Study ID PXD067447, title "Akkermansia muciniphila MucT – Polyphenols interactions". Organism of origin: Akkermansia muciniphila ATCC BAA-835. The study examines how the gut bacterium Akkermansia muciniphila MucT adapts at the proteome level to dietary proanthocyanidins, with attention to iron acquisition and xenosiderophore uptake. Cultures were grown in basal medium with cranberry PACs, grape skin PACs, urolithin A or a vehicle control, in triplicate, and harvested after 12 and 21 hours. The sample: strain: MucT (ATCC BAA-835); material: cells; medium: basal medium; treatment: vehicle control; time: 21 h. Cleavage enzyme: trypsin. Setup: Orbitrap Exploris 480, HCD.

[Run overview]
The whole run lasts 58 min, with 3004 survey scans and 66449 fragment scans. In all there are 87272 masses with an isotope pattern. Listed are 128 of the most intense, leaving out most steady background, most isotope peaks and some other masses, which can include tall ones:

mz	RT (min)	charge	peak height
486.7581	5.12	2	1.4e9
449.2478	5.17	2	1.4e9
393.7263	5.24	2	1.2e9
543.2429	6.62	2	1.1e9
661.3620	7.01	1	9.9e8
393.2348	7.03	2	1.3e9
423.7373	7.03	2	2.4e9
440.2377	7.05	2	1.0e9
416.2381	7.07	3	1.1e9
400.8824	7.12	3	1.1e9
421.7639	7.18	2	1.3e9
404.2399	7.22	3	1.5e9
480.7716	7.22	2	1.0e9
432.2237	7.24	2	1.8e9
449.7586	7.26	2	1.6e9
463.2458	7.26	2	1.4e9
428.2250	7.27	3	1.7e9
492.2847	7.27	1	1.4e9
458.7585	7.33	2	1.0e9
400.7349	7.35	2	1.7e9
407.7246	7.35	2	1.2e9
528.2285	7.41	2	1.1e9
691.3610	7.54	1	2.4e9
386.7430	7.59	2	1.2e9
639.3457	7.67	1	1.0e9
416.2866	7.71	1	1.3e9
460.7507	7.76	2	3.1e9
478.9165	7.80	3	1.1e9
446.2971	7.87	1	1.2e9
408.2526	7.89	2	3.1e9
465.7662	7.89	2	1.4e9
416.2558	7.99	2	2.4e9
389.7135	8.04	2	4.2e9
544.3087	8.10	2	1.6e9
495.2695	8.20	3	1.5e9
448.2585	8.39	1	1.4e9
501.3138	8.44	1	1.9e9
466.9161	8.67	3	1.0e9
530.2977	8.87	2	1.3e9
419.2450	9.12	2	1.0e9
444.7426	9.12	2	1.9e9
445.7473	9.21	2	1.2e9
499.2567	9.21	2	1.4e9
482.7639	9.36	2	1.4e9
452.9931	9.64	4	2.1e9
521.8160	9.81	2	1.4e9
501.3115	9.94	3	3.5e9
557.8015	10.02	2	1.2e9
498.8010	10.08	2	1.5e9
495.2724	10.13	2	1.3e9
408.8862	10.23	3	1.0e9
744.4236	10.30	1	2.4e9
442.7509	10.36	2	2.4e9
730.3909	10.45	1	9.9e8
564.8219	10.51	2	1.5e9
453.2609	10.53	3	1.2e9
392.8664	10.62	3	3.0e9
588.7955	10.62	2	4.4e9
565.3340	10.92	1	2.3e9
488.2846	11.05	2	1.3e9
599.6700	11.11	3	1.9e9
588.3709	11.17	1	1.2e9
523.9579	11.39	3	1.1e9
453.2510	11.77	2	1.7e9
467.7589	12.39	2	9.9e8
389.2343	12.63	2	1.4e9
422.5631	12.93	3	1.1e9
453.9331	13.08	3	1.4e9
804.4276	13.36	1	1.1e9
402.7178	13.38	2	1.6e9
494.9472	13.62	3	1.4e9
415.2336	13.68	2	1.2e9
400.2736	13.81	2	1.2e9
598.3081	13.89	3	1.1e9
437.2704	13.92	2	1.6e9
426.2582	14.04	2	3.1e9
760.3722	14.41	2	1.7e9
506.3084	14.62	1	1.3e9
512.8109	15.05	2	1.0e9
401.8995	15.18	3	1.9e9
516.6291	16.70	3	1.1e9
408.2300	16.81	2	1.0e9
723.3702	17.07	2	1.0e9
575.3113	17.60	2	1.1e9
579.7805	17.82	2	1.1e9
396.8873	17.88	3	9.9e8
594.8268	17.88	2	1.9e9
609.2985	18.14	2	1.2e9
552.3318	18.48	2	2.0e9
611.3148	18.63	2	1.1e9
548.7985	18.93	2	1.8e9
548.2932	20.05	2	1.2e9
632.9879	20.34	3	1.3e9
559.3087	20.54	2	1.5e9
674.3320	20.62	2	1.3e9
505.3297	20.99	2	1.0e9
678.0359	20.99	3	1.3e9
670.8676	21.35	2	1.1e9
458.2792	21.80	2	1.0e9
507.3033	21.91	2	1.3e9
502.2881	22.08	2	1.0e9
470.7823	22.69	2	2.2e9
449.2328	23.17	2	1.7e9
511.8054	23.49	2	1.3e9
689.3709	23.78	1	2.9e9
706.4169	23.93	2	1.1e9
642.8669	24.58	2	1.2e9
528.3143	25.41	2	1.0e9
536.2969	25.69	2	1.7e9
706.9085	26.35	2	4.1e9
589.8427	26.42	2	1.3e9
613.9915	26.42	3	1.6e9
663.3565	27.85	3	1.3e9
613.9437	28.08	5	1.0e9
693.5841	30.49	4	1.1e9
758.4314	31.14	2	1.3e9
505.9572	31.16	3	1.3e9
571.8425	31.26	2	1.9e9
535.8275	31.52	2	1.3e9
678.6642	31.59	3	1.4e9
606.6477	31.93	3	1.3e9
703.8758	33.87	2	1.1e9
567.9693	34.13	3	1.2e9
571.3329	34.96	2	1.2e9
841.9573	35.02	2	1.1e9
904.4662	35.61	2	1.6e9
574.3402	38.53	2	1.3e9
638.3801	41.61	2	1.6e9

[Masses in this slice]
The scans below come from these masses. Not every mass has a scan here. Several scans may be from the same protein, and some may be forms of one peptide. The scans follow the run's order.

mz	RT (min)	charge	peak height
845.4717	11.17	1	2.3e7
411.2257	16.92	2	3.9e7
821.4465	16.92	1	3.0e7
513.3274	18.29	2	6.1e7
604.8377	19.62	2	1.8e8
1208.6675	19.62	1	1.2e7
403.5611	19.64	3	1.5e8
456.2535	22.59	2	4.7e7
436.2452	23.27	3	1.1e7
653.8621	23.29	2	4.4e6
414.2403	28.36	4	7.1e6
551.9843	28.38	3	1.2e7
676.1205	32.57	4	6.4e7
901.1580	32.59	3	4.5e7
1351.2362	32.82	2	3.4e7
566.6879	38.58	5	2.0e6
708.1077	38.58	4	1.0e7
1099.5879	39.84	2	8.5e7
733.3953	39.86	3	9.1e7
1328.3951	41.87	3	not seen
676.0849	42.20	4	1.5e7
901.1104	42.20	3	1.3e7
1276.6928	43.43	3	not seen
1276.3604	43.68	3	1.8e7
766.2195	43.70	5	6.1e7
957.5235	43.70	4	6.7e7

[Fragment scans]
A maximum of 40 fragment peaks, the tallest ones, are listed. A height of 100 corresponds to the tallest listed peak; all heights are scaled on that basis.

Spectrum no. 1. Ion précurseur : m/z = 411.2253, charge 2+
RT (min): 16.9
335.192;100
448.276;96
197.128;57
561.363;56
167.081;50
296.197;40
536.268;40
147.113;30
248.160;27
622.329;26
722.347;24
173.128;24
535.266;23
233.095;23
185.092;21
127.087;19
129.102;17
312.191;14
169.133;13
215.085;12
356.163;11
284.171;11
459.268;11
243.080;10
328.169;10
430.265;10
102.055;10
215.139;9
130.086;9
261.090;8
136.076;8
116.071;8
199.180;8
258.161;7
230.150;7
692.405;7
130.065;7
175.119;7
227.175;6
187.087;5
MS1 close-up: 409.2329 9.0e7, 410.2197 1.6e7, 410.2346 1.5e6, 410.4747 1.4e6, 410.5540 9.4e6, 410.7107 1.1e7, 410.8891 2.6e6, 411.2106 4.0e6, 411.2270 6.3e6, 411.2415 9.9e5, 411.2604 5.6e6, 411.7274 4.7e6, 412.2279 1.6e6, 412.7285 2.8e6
Sequence: EMILSTK
Assignment confidence: 99%
Next best: n/a
Protein: Pyruvate, phosphate dikinase (Amuc_1974, B2UNS1)
Interpreted peaks:
335.192;100 (y3)
448.276;96 (y4)
197.128;57 (none)
561.363;56 (y5)
167.081;50 (none)
296.197;40 (none)
536.268;40 (none)
147.113;30 (y1)
248.160;27 (y2)
622.329;26 (none)
722.347;24 (none)
173.128;24 (none)
535.266;23 (none)
233.095;23 (a2)
185.092;21 (none)
127.087;19 (none)
129.102;17 (y1-18)
312.191;14 (none)
169.133;13 (none)
215.085;12 (none)
356.163;11 (b3-18)
284.171;11 (none)
459.268;11 (none)
243.080;10 (b2-18)
328.169;10 (none)
430.265;10 (y4-18)
102.055;10 (a1)
215.139;9 (none)
130.086;9 (y1-17)
261.090;8 (b2)
136.076;8 (none)
116.071;8 (none)
199.180;8 (IL-28 internal)
258.161;7 (none)
230.150;7 (y2-18)
692.405;7 (y6)
130.065;7 (none)
175.119;7 (none)
227.175;6 (IL internal)
187.087;5 (none)

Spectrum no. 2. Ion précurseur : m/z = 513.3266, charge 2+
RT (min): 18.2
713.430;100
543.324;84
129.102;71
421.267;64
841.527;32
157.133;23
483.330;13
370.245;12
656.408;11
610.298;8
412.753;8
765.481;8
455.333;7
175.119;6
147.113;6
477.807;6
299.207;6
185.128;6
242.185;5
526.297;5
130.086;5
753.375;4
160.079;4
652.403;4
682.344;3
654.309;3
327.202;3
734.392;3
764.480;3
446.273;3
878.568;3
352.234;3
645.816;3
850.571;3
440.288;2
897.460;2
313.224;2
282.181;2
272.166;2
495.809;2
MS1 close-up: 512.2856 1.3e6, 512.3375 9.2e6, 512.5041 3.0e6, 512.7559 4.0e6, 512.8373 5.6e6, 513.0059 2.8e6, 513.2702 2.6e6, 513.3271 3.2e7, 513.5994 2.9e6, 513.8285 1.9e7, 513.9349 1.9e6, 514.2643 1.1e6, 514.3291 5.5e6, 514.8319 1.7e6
Sequence: ALKGLPGTIR
Assignment confidence: 99%
Next best: n/a
Protein: Pyruvate, phosphate dikinase (Amuc_1974, B2UNS1)
Interpreted peaks:
713.430;100 (y7)
543.324;84 (y5)
129.102;71 (none)
421.267;64 (y8^2)
841.527;32 (y8)
157.133;23 (a2)
483.330;13 (b5)
370.245;12 (b4)
656.408;11 (y6)
610.298;8 (none)
412.753;8 (y8-17^2)
765.481;8 (none)
455.333;7 (a5)
175.119;6 (y1)
147.113;6 (none)
477.807;6 (y9^2)
299.207;6 (LKG internal)
185.128;6 (b2)
242.185;5 (LK internal)
526.297;5 (y5-17)
130.086;5 (none)
753.375;4 (none)
160.079;4 (none)
652.403;4 (none)
682.344;3 (none)
654.309;3 (none)
327.202;3 (none)
734.392;3 (none)
764.480;3 (none)
446.273;3 (y4)
878.568;3 (none)
352.234;3 (b4-18)
645.816;3 (none)
850.571;3 (none)
440.288;2 (none)
897.460;2 (none)
313.224;2 (b3)
282.181;2 (b6-17^2)
272.166;2 (y5^2)
495.809;2 (none)

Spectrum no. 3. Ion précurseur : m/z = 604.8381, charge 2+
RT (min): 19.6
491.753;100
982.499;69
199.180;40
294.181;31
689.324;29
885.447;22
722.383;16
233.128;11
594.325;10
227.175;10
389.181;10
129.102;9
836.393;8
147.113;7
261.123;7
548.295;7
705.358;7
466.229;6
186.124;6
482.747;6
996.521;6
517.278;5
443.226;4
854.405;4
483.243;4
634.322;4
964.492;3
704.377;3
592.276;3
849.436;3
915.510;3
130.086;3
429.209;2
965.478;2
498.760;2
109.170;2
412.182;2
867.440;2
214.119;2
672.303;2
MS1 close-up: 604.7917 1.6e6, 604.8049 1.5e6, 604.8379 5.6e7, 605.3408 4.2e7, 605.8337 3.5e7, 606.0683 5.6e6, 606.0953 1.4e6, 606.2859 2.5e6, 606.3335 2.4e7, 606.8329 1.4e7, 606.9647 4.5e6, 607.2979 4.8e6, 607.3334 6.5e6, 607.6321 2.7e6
Sequence: LLPYQKGDFK
Assignment confidence: 99%
Next best: n/a
Protein: Pyruvate, phosphate dikinase (Amuc_1974, B2UNS1)
Interpreted peaks:
491.753;100 (y8^2)
982.499;69 (y8)
199.180;40 (a2)
294.181;31 (y2)
689.324;29 (PYQKGD internal)
885.447;22 (y7)
722.383;16 (y6)
233.128;11 (PY-28 internal)
594.325;10 (y5)
227.175;10 (b2)
389.181;10 (PYQ internal)
129.102;9 (y1-18)
836.393;8 (none)
147.113;7 (y1)
261.123;7 (PY internal)
548.295;7 (y9^2)
705.358;7 (y6-17)
466.229;6 (y4)
186.124;6 (KG internal)
482.747;6 (y8-18^2)
996.521;6 (none)
517.278;5 (PYQK internal)
443.226;4 (y7^2)
854.405;4 (none)
483.243;4 (y8-17^2)
634.322;4 (none)
964.492;3 (y8-18)
704.377;3 (y6-18)
592.276;3 (none)
849.436;3 (none)
915.510;3 (none)
130.086;3 (y1-17)
429.209;2 (QKGD internal)
965.478;2 (y8-17)
498.760;2 (none)
109.170;2 (none)
412.182;2 (none)
867.440;2 (y7-18)
214.119;2 (none)
672.303;2 (none)

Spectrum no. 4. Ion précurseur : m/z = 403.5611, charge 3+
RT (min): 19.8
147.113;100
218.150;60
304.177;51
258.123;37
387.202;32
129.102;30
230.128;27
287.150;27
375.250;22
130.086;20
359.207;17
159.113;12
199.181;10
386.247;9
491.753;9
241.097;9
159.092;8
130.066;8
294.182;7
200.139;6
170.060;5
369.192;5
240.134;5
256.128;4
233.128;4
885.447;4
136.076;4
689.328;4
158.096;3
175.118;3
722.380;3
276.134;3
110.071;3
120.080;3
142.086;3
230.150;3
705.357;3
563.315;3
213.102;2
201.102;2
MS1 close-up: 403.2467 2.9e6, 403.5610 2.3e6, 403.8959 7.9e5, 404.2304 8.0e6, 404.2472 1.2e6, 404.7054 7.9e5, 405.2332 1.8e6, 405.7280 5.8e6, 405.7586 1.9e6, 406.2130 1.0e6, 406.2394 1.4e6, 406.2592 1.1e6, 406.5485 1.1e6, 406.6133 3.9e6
The same neutral mass as scan 3, in a different charge state and at about the same time. Recurring here: that scan's y1, y2, y6, y7 and y8^2.
Sequence: LLPYQKGDFK
Assignment confidence: 99%
Next best: n/a
Protein: Pyruvate, phosphate dikinase (Amuc_1974, B2UNS1)
Interpreted peaks:
147.113;100 (y1)
218.150;60 (none)
304.177;51 (none)
258.123;37 (none)
387.202;32 (none)
129.102;30 (y1-18)
230.128;27 (none)
287.150;27 (none)
375.250;22 (none)
130.086;20 (y1-17)
359.207;17 (none)
159.113;12 (none)
199.181;10 (a2)
386.247;9 (none)
491.753;9 (y8^2)
241.097;9 (none)
159.092;8 (none)
130.066;8 (none)
294.182;7 (y2)
200.139;6 (none)
170.060;5 (none)
369.192;5 (none)
240.134;5 (none)
256.128;4 (none)
233.128;4 (none)
885.447;4 (y7)
136.076;4 (Y immonium)
689.328;4 (PYQKGD internal)
158.096;3 (none)
175.118;3 (none)
722.380;3 (y6)
276.134;3 (none)
110.071;3 (none)
120.080;3 (F immonium)
142.086;3 (none)
230.150;3 (none)
705.357;3 (y6-17)
563.315;3 (none)
213.102;2 (none)
201.102;2 (none)

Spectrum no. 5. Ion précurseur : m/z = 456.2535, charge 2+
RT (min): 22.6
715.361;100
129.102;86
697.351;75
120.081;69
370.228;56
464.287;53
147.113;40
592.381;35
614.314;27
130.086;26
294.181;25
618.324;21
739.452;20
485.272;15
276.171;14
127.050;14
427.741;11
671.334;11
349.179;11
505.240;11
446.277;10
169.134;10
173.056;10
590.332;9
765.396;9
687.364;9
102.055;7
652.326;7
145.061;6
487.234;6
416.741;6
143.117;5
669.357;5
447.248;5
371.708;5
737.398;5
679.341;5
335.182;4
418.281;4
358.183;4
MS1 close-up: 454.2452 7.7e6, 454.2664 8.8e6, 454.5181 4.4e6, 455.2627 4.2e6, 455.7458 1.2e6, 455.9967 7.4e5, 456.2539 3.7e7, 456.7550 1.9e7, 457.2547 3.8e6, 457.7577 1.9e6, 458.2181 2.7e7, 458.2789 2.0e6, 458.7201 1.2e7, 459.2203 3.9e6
Sequence: GDFKGIFK
Assignment confidence: 99%
Next best: n/a
Protein: Pyruvate, phosphate dikinase (Amuc_1974, B2UNS1)
Interpreted peaks:
715.361;100 (none)
129.102;86 (y1-18)
697.351;75 (none)
120.081;69 (F immonium)
370.228;56 (y6^2)
464.287;53 (y4)
147.113;40 (y1)
592.381;35 (y5)
614.314;27 (none)
130.086;26 (y1-17)
294.181;25 (y2)
618.324;21 (b6)
739.452;20 (y6)
485.272;15 (none)
276.171;14 (y2-18)
127.050;14 (none)
427.741;11 (y7^2)
671.334;11 (none)
349.179;11 (none)
505.240;11 (b5)
446.277;10 (y4-18)
169.134;10 (none)
173.056;10 (b2)
590.332;9 (a6)
765.396;9 (b7)
687.364;9 (none)
102.055;7 (none)
652.326;7 (none)
145.061;6 (a2)
487.234;6 (b5-18)
416.741;6 (none)
143.117;5 (none)
669.357;5 (none)
447.248;5 (precursor-18^2)
371.708;5 (none)
737.398;5 (a7)
679.341;5 (none)
335.182;4 (none)
418.281;4 (none)
358.183;4 (none)

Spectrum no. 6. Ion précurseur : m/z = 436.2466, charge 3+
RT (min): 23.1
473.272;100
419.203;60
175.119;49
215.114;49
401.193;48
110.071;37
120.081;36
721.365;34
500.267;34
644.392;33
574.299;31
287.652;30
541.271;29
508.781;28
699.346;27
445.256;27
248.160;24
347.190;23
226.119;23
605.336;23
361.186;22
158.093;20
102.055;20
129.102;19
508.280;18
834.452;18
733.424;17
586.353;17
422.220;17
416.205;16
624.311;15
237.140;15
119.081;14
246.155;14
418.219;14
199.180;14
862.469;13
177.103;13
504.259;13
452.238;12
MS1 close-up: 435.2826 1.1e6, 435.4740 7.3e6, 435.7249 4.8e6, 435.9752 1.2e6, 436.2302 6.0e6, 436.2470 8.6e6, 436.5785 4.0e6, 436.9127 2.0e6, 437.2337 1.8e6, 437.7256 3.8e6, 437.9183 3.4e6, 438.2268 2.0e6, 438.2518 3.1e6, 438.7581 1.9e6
Sequence: PPLHEFLPQTK
Assignment confidence: 99%
Next best: n/a
Protein: Pyruvate, phosphate dikinase (Amuc_1974, B2UNS1)
Interpreted peaks:
473.272;100 (y4)
419.203;60 (none)
175.119;49 (none)
215.114;49 (none)
401.193;48 (none)
110.071;37 (H immonium)
120.081;36 (F immonium)
721.365;34 (b6)
500.267;34 (y8^2)
644.392;33 (none)
574.299;31 (b5)
287.652;30 (b5^2)
541.271;29 (none)
508.781;28 (none)
699.346;27 (none)
445.256;27 (b4)
248.160;24 (y2)
347.190;23 (none)
226.119;23 (PQ internal)
605.336;23 (y10^2)
361.186;22 (b6^2)
158.093;20 (none)
102.055;20 (E immonium)
129.102;19 (y1-18)
508.280;18 (none)
834.452;18 (b7)
733.424;17 (y6)
586.353;17 (y5)
422.220;17 (none)
416.205;16 (none)
624.311;15 (PLHEF internal)
237.140;15 (y4^2)
119.081;14 (none)
246.155;14 (none)
418.219;14 (none)
199.180;14 (none)
862.469;13 (y7)
177.103;13 (b2-18)
504.259;13 (none)
452.238;12 (none)

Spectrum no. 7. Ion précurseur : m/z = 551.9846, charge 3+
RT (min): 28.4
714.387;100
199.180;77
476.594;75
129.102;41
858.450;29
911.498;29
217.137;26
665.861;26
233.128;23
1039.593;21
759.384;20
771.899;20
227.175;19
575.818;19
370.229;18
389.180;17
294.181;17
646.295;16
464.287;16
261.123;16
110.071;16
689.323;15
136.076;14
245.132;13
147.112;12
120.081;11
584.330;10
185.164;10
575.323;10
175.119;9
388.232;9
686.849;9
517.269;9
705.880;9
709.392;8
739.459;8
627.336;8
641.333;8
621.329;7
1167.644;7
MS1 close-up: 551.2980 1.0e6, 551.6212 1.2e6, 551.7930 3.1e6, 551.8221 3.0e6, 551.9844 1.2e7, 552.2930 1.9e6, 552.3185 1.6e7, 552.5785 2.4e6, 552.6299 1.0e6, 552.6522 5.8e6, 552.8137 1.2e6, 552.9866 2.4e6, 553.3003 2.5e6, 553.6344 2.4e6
Against scan 3, the neutral mass is about 445.27 Da heavier. Shared peaks include scan 3's b2, y1 and y2. Shifted by that mass, divided by the ion's charge: that scan's y4 to 911.498 (y8 here), y5 to 1039.593 (y9 here), y6 to 1167.644 (y10 here), y7^2 to 665.861 (y11^2 here), y8^2 to 714.387 (y12^2 here).
Sequence: LLPYQKGDFKGIFK
Assignment confidence: 99%
Next best: n/a
Protein: Pyruvate, phosphate dikinase (Amuc_1974, B2UNS1)
Interpreted peaks:
714.387;100 (y12^2)
199.180;77 (a2)
476.594;75 (y12^3)
129.102;41 (y1-18)
858.450;29 (none)
911.498;29 (y8)
217.137;26 (none)
665.861;26 (y11^2)
233.128;23 (PY-28 internal)
1039.593;21 (y9)
759.384;20 (none)
771.899;20 (none)
227.175;19 (b2)
575.818;19 (y10-17^2)
370.229;18 (y6^2)
389.180;17 (PYQ internal)
294.181;17 (y2)
646.295;16 (none)
464.287;16 (y4)
261.123;16 (PY internal)
110.071;16 (none)
689.323;15 (PYQKGD internal)
136.076;14 (Y immonium)
245.132;13 (none)
147.112;12 (y1)
120.081;11 (F immonium)
584.330;10 (y10^2)
185.164;10 (none)
575.323;10 (y10-18^2)
175.119;9 (none)
388.232;9 (none)
686.849;9 (none)
517.269;9 (none)
705.880;9 (y12-17^2)
709.392;8 (none)
739.459;8 (none)
627.336;8 (none)
641.333;8 (none)
621.329;7 (none)
1167.644;7 (y10)

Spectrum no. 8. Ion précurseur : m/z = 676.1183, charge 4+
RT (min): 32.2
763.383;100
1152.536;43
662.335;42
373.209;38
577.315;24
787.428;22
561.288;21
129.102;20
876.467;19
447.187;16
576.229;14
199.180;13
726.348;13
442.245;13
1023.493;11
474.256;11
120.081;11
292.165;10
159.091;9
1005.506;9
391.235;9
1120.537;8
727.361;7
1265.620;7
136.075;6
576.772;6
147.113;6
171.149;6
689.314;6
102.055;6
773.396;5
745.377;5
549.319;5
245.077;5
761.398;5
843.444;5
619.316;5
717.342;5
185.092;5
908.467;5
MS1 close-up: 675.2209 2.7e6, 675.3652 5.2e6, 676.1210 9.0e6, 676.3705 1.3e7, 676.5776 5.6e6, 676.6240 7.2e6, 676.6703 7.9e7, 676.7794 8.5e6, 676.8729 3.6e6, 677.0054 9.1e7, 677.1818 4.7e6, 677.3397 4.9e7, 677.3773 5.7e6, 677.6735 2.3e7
Sequence: LLDPPLHEFLPQTKEQQLDLAQK
Assignment confidence: 60%
Next best: n/a
Protein: Pyruvate, phosphate dikinase (Amuc_1974, B2UNS1), if the peptide is right
Interpreted peaks:
763.383;100 (none)
1152.536;43 (none)
662.335;42 (none)
373.209;38 (none)
577.315;24 (none)
787.428;22 (y20^3)
561.288;21 (none)
129.102;20 (y1-18)
876.467;19 (none)
447.187;16 (none)
576.229;14 (none)
199.180;13 (a2)
726.348;13 (none)
442.245;13 (none)
1023.493;11 (none)
474.256;11 (none)
120.081;11 (F immonium)
292.165;10 (none)
159.091;9 (none)
1005.506;9 (none)
391.235;9 (none)
1120.537;8 (none)
727.361;7 (none)
1265.620;7 (none)
136.075;6 (none)
576.772;6 (none)
147.113;6 (y1)
171.149;6 (none)
689.314;6 (none)
102.055;6 (E immonium)
773.396;5 (none)
745.377;5 (none)
549.319;5 (none)
245.077;5 (none)
761.398;5 (none)
843.444;5 (none)
619.316;5 (none)
717.342;5 (none)
185.092;5 (none)
908.467;5 (none)
Probably mixed in: YKVWPSFDEITTSTPEK, 3+, precursor 676.67. Ions: 292.165 -> b2 | 373.209 -> y3 | 391.235 -> b3 | 474.256 -> y4 | 561.288 -> y5 | 577.315 -> b4 | 662.335 -> y6 | 761.398 -> b6 | 763.383 -> y7 | 876.467 -> y8 | 908.467 -> b7 | 1005.506 -> y9 | 1023.493 -> b8 | 1120.537 -> y10 | 1152.536 -> b9 | 1265.620 -> b10

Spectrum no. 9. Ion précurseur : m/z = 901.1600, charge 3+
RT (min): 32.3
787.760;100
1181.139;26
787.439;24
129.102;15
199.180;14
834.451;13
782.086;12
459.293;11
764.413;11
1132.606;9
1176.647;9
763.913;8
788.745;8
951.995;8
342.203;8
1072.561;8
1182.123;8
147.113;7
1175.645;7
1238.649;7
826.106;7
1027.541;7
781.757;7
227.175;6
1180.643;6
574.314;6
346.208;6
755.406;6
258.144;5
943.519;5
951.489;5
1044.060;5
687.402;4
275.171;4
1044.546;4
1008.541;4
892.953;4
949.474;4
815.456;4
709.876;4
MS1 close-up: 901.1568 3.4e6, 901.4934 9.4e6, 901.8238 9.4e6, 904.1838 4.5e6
Sequence: LLDPPLHEFLPQTKEQQLDLAQK
Assignment confidence: 99%
Next best: n/a
Protein: Pyruvate, phosphate dikinase (Amuc_1974, B2UNS1)
Interpreted peaks:
787.760;100 (none)
1181.139;26 (none)
787.439;24 (none)
129.102;15 (y1-18)
199.180;14 (a2)
834.451;13 (none)
782.086;12 (none)
459.293;11 (y4)
764.413;11 (y13^2+i)
1132.606;9 (none)
1176.647;9 (b10+i)
763.913;8 (y13^2)
788.745;8 (none)
951.995;8 (none)
342.203;8 (b3)
1072.561;8 (y9)
1182.123;8 (none)
147.113;7 (y1)
1175.645;7 (b10)
1238.649;7 (none)
826.106;7 (none)
1027.541;7 (none)
781.757;7 (none)
227.175;6 (b2)
1180.643;6 (y20^2)
574.314;6 (y5)
346.208;6 (y3)
755.406;6 (none)
258.144;5 (y2-17)
943.519;5 (y8)
951.489;5 (none)
1044.060;5 (none)
687.402;4 (y6)
275.171;4 (y2)
1044.546;4 (b9-18)
1008.541;4 (none)
892.953;4 (none)
949.474;4 (none)
815.456;4 (y7)
709.876;4 (none)

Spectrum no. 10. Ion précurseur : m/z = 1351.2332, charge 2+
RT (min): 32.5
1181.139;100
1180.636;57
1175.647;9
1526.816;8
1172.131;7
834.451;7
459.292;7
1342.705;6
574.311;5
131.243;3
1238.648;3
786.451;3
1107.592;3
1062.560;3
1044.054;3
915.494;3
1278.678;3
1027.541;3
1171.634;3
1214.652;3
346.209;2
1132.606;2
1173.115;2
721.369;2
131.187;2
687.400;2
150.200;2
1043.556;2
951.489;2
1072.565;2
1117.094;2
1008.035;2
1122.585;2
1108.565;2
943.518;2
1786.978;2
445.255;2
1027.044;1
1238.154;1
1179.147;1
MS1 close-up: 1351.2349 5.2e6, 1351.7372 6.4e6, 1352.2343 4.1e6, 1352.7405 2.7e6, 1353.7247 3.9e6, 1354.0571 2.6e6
The same neutral mass as scan 9, at another charge and at about the same time. Recurring here: that scan's b10, y3, y4, y6, y8, y9 and y20^2.
Sequence: LLDPPLHEFLPQTKEQQLDLAQK
Assignment confidence: 99%
Next best: n/a
Protein: Pyruvate, phosphate dikinase (Amuc_1974, B2UNS1)
Interpreted peaks:
1181.139;100 (y20^2+i)
1180.636;57 (y20^2)
1175.647;9 (b10)
1526.816;8 (y13)
1172.131;7 (y20-17^2)
834.451;7 (none)
459.292;7 (y4)
1342.705;6 (precursor-17^2)
574.311;5 (none)
131.243;3 (none)
1238.648;3 (y21^2+i)
786.451;3 (b7)
1107.592;3 (none)
1062.560;3 (b9)
1044.054;3 (none)
915.494;3 (b8)
1278.678;3 (none)
1027.541;3 (y17^2+i)
1171.634;3 (y20-18^2)
1214.652;3 (none)
346.209;2 (y3)
1132.606;2 (none)
1173.115;2 (none)
721.369;2 (PPLHEF internal)
131.187;2 (none)
687.400;2 (y6)
150.200;2 (none)
1043.556;2 (none)
951.489;2 (none)
1072.565;2 (y9)
1117.094;2 (none)
1008.035;2 (b17^2)
1122.585;2 (none)
1108.565;2 (none)
943.518;2 (y8)
1786.978;2 (y15)
445.255;2 (PPLH internal)
1027.044;1 (y17^2)
1238.154;1 (y21^2)
1179.147;1 (none)

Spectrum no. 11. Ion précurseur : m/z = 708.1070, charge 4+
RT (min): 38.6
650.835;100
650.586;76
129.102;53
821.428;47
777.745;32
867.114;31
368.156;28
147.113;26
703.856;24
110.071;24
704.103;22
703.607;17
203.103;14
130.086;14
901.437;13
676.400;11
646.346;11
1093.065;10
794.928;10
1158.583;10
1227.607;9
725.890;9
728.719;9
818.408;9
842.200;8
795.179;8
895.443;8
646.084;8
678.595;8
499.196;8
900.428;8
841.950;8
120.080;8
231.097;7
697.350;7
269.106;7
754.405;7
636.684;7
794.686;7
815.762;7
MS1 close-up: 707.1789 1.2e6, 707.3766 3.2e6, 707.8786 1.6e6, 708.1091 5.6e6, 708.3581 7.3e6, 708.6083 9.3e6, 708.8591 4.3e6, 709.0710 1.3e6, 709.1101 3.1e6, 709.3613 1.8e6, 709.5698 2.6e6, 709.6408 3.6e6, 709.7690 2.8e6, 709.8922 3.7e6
Sequence: TEHMFFEGDRIDFVREMILSTKK
Assignment confidence: 90%
Next best: n/a
Protein: Pyruvate, phosphate dikinase (Amuc_1974, B2UNS1)
Interpreted peaks:
650.835;100 (y21^4+i)
650.586;76 (y21^4)
129.102;53 (y1-18)
821.428;47 (y20^3)
777.745;32 (y19^3)
867.114;31 (y21^3)
368.156;28 (b3)
147.113;26 (y1)
703.856;24 (precursor-17^4)
110.071;24 (H immonium)
704.103;22 (precursor-17^4+i)
703.607;17 (precursor-18^4)
203.103;14 (a2)
130.086;14 (y1-17)
901.437;13 (none)
676.400;11 (y11^2)
646.346;11 (none)
1093.065;10 (none)
794.928;10 (none)
1158.583;10 (none)
1227.607;9 (none)
725.890;9 (none)
728.719;9 (y18^3)
818.408;9 (none)
842.200;8 (none)
795.179;8 (none)
895.443;8 (none)
646.084;8 (none)
678.595;8 (none)
499.196;8 (b4)
900.428;8 (none)
841.950;8 (none)
120.080;8 (F immonium)
231.097;7 (b2)
697.350;7 (none)
269.106;7 (HM internal)
754.405;7 (none)
636.684;7 (y16^3)
794.686;7 (none)
815.762;7 (none)

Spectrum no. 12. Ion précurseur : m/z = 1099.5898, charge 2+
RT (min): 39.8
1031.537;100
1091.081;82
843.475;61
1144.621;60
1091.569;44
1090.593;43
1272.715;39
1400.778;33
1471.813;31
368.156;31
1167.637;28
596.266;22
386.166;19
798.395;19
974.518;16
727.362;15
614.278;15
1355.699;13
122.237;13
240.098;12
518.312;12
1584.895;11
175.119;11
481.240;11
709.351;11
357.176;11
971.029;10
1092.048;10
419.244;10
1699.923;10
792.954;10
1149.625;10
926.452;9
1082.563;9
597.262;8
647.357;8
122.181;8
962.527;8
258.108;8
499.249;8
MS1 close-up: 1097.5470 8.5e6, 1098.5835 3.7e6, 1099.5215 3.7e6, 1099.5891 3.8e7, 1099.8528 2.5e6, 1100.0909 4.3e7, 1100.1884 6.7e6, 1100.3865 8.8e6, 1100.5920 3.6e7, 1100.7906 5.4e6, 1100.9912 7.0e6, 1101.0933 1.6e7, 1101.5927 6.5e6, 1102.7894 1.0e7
Sequence: EQQLDLAQKIGMPVEVIMR
Assignment confidence: 99%
Next best: n/a
Protein: Pyruvate, phosphate dikinase (Amuc_1974, B2UNS1)
Interpreted peaks:
1031.537;100 (y9)
1091.081;82 (precursor-17^2)
843.475;61 (y7)
1144.621;60 (y10)
1091.569;44 (none)
1090.593;43 (none)
1272.715;39 (y11)
1400.778;33 (y12)
1471.813;31 (y13)
368.156;31 (b3-18)
1167.637;28 (b10)
596.266;22 (b5-18)
386.166;19 (b3)
798.395;19 (b7)
974.518;16 (y8)
727.362;15 (b6)
614.278;15 (b5)
1355.699;13 (b12)
122.237;13 (none)
240.098;12 (b2-18)
518.312;12 (y4)
1584.895;11 (y14)
175.119;11 (y1)
481.240;11 (b4-18)
709.351;11 (b6-18)
357.176;11 (QLD internal)
971.029;10 (y17^2)
1092.048;10 (none)
419.244;10 (y3)
1699.923;10 (y15)
792.954;10 (y14^2)
1149.625;10 (b10-18)
926.452;9 (b8)
1082.563;9 (none)
597.262;8 (none)
647.357;8 (y5)
122.181;8 (none)
962.527;8 (y17-17^2)
258.108;8 (b2)
499.249;8 (b4)

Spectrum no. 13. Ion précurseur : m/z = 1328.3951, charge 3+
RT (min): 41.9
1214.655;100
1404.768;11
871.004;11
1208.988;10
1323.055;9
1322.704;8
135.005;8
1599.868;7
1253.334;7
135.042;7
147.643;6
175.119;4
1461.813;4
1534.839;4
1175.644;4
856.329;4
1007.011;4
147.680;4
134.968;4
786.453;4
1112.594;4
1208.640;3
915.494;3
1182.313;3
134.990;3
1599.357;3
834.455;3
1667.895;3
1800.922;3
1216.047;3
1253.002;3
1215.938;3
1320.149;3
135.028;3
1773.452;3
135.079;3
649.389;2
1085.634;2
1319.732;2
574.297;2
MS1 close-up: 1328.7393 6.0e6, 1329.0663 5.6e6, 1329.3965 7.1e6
Compared with scan 10, this peptide measures about 1281.71 Da heavier. Recurring here: scan 10's b7, b8 and b10. Shifted by that mass, divided by the ion's charge: that scan's y17^2 to 1667.895 (y28^2 here).
Sequence: LLDPPLHEFLPQTKEQQLDLAQKIGMPVEVIMRR
Assignment confidence: 60%
Next best: n/a
Protein: Pyruvate, phosphate dikinase (Amuc_1974, B2UNS1), if the peptide is right
Interpreted peaks:
1214.655;100 (y31^3)
1404.768;11 (y24^2)
871.004;11 (y15^2)
1208.988;10 (none)
1323.055;9 (none)
1322.704;8 (precursor-17^3)
135.005;8 (none)
1599.868;7 (y27^2+i)
1253.334;7 (y32^3+i)
135.042;7 (none)
147.643;6 (none)
175.119;4 (y1)
1461.813;4 (none)
1534.839;4 (y26^2)
1175.644;4 (b10)
856.329;4 (none)
1007.011;4 (none)
147.680;4 (none)
134.968;4 (none)
786.453;4 (b7)
1112.594;4 (y9-18)
1208.640;3 (none)
915.494;3 (b8)
1182.313;3 (none)
134.990;3 (none)
1599.357;3 (y27^2)
834.455;3 (none)
1667.895;3 (y28^2)
1800.922;3 (none)
1216.047;3 (none)
1253.002;3 (y32^3)
1215.938;3 (none)
1320.149;3 (none)
135.028;3 (none)
1773.452;3 (none)
135.079;3 (none)
649.389;2 (b6)
1085.634;2 (none)
1319.732;2 (none)
574.297;2 (PPLHE internal)

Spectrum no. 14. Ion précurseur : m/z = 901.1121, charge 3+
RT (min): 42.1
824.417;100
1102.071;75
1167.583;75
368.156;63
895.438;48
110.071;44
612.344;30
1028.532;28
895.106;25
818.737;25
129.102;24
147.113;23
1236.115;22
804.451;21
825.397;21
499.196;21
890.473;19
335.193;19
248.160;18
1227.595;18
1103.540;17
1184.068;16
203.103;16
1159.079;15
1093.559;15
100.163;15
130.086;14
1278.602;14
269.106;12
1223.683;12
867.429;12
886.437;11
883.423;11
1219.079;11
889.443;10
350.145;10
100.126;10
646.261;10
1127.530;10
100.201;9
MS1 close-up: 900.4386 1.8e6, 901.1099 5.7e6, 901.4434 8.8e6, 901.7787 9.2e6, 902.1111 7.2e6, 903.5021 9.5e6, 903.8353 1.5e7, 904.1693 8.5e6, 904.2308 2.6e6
Compared with scan 11, this peptide measures about 128.08 Da lighter. Shared peaks include that scan's b3, b4 and y1. Shifted by that mass, divided by the ion's charge: scan 11's y11^2 to 612.344 (y10^2 here), y21^3 to 824.417 (y20^3 here).
Sequence: TEHMFFEGDRIDFVREMILSTK
Assignment confidence: 99%
Next best: n/a
Protein: Pyruvate, phosphate dikinase (Amuc_1974, B2UNS1)
Interpreted peaks:
824.417;100 (y20^3)
1102.071;75 (y18^2)
1167.583;75 (y19^2)
368.156;63 (b3)
895.438;48 (precursor-17^3)
110.071;44 (H immonium)
612.344;30 (y10^2)
1028.532;28 (y17^2)
895.106;25 (precursor-18^3)
818.737;25 (none)
129.102;24 (y1-18)
147.113;23 (y1)
1236.115;22 (y20^2)
804.451;21 (y13^2)
825.397;21 (none)
499.196;21 (b4)
890.473;19 (y15^2)
335.193;19 (y3)
248.160;18 (y2)
1227.595;18 (b20^2)
1103.540;17 (none)
1184.068;16 (b19^2)
203.103;16 (a2)
1159.079;15 (y19-17^2)
1093.559;15 (y18-17^2)
100.163;15 (none)
130.086;14 (y1-17)
1278.602;14 (none)
269.106;12 (HM internal)
1223.683;12 (y10)
867.429;12 (y21^3)
886.437;11 (none)
883.423;11 (none)
1219.079;11 (b20-17^2)
889.443;10 (none)
350.145;10 (b3-18)
100.126;10 (none)
646.261;10 (b5)
1127.530;10 (b18^2)
100.201;9 (none)

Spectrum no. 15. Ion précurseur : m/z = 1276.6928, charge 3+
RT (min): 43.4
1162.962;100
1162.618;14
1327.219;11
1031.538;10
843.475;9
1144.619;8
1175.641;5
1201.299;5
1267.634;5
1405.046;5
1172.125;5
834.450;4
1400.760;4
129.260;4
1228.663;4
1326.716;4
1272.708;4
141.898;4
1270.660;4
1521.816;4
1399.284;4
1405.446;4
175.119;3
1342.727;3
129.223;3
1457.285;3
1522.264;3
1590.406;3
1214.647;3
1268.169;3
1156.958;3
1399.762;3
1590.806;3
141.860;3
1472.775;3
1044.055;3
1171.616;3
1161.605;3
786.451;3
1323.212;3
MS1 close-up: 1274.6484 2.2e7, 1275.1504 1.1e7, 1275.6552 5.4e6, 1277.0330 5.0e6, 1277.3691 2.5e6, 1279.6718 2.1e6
Sequence: LLDPPLHEFLPQTKEQQLDLAQ[+0.9840]KIGMPVEVIMR
Assignment confidence: 45%
Next best: LLDPPLHEFLPQTKEQQ[+0.9840]LDLAQKIGMPVEVIMR 15%; LLDPPLHEFLPQTKEQ[+0.9840]QLDLAQKIGMPVEVIMR 15%; LLDPPLHEFLPQ[+0.9840]TKEQQLDLAQKIGMPVEVIMR 10%
Same sequence; the site is what is uncertain.
Protein: Pyruvate, phosphate dikinase (Amuc_1974, B2UNS1)
Interpreted peaks (first sequence):
1162.962;100 (y30^3)
1162.618;14 (none)
1327.219;11 (y23^2)
1031.538;10 (y9)
843.475;9 (y7)
1144.619;8 (y10)
1175.641;5 (b10)
1201.299;5 (y31^3)
1267.634;5 (none)
1405.046;5 (none)
1172.125;5 (none)
834.450;4 (none)
1400.760;4 (b12)
129.260;4 (none)
1228.663;4 (none)
1326.716;4 (none)
1272.708;4 (b11)
141.898;4 (none)
1270.660;4 (precursor-18^3)
1521.816;4 (y26^2)
1399.284;4 (b24^2)
1405.446;4 (none)
175.119;3 (y1)
1342.727;3 (b23^2)
129.223;3 (none)
1457.285;3 (y25^2)
1522.264;3 (none)
1590.406;3 (none)
1214.647;3 (y21^2)
1268.169;3 (none)
1156.958;3 (none)
1399.762;3 (none)
1590.806;3 (none)
141.860;3 (none)
1472.775;3 (y13)
1044.055;3 (none)
1171.616;3 (none)
1161.605;3 (none)
786.451;3 (b7)
1323.212;3 (none)

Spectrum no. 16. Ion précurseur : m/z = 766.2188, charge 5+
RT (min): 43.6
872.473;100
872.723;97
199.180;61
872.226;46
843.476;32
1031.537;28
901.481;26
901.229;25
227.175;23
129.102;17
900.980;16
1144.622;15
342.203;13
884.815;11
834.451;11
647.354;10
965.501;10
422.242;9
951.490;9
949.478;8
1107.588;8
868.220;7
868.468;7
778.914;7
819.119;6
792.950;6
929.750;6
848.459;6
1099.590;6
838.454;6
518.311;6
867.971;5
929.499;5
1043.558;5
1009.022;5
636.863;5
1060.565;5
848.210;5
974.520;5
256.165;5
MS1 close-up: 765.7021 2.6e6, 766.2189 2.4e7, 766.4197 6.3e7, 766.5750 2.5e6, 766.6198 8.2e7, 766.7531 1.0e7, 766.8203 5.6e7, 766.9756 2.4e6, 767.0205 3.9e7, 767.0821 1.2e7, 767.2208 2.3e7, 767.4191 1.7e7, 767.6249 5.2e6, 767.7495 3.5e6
Compared with scan 12, the neutral mass is about 1628.89 Da heavier. The peaks in common include that scan's y4, y5, y7, y8, y9, y10 and y14^2.
Sequence: LLDPPLHEFLPQTKEQQLDLAQKIGMPVEVIMR
Assignment confidence: 90%
Next best: n/a
Protein: Pyruvate, phosphate dikinase (Amuc_1974, B2UNS1)
Interpreted peaks:
872.473;100 (none)
872.723;97 (none)
199.180;61 (a2)
872.226;46 (none)
843.476;32 (y7)
1031.537;28 (y9)
901.481;26 (none)
901.229;25 (none)
227.175;23 (b2)
129.102;17 (none)
900.980;16 (none)
1144.622;15 (y10)
342.203;13 (b3)
884.815;11 (y23^3)
834.451;11 (none)
647.354;10 (y5)
965.501;10 (none)
422.242;9 (y7^2)
951.490;9 (none)
949.478;8 (none)
1107.588;8 (none)
868.220;7 (none)
868.468;7 (none)
778.914;7 (none)
819.119;6 (none)
792.950;6 (y14^2)
929.750;6 (none)
848.459;6 (none)
1099.590;6 (y19^2)
838.454;6 (none)
518.311;6 (y4)
867.971;5 (none)
929.499;5 (none)
1043.558;5 (none)
1009.022;5 (none)
636.863;5 (none)
1060.565;5 (none)
848.210;5 (none)
974.520;5 (y8)
256.165;5 (none)

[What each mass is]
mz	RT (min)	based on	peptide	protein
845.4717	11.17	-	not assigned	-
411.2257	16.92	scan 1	EMILSTK	Pyruvate, phosphate dikinase (B2UNS1)
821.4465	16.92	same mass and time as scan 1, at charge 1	EMILSTK	Pyruvate, phosphate dikinase (B2UNS1)
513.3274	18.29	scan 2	ALKGLPGTIR	Pyruvate, phosphate dikinase (B2UNS1)
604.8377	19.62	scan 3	LLPYQKGDFK	Pyruvate, phosphate dikinase (B2UNS1)
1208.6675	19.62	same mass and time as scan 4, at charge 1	LLPYQKGDFK	Pyruvate, phosphate dikinase (B2UNS1)
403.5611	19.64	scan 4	LLPYQKGDFK	Pyruvate, phosphate dikinase (B2UNS1)
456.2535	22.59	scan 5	GDFKGIFK	Pyruvate, phosphate dikinase (B2UNS1)
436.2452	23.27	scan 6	PPLHEFLPQTK	Pyruvate, phosphate dikinase (B2UNS1)
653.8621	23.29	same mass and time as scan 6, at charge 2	PPLHEFLPQTK	Pyruvate, phosphate dikinase (B2UNS1)
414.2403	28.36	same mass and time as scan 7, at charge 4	LLPYQKGDFKGIFK	Pyruvate, phosphate dikinase (B2UNS1)
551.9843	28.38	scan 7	LLPYQKGDFKGIFK	Pyruvate, phosphate dikinase (B2UNS1)
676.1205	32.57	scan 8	LLDPPLHEFLPQTKEQQLDLAQK (uncertain)	Pyruvate, phosphate dikinase (B2UNS1), if the peptide is right
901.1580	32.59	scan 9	LLDPPLHEFLPQTKEQQLDLAQK	Pyruvate, phosphate dikinase (B2UNS1)
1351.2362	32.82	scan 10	LLDPPLHEFLPQTKEQQLDLAQK	Pyruvate, phosphate dikinase (B2UNS1)
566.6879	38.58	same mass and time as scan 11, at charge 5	TEHMFFEGDRIDFVREMILSTKK	Pyruvate, phosphate dikinase (B2UNS1)
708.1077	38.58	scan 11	TEHMFFEGDRIDFVREMILSTKK	Pyruvate, phosphate dikinase (B2UNS1)
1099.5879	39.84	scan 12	EQQLDLAQKIGMPVEVIMR	Pyruvate, phosphate dikinase (B2UNS1)
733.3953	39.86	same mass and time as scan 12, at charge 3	EQQLDLAQKIGMPVEVIMR	Pyruvate, phosphate dikinase (B2UNS1)
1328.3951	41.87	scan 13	LLDPPLHEFLPQTKEQQLDLAQKIGMPVEVIMRR (uncertain)	Pyruvate, phosphate dikinase (B2UNS1), if the peptide is right
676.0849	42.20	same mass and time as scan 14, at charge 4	TEHMFFEGDRIDFVREMILSTK	Pyruvate, phosphate dikinase (B2UNS1)
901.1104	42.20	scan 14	TEHMFFEGDRIDFVREMILSTK	Pyruvate, phosphate dikinase (B2UNS1)
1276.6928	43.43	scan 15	LLDPPLHEFLPQTKEQQLDLAQ[+0.9840]KIGMPVEVIMR (site uncertain)	Pyruvate, phosphate dikinase (B2UNS1)
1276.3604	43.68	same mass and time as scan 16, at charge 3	LLDPPLHEFLPQTKEQQLDLAQKIGMPVEVIMR	Pyruvate, phosphate dikinase (B2UNS1)
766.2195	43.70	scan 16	LLDPPLHEFLPQTKEQQLDLAQKIGMPVEVIMR	Pyruvate, phosphate dikinase (B2UNS1)
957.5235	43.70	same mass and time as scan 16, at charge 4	LLDPPLHEFLPQTKEQQLDLAQKIGMPVEVIMR	Pyruvate, phosphate dikinase (B2UNS1)

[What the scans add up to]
- Scans 1, 2, 3, 4, 5, 6, 7, 9, 10, 11, 12, 14, 15 and 16: 11 peptides of Pyruvate, phosphate dikinase (Amuc_1974, B2UNS1). These scans cover residues 602-624 and 634-690 of its 914 residues. Scans 8 and 13 may belong here too.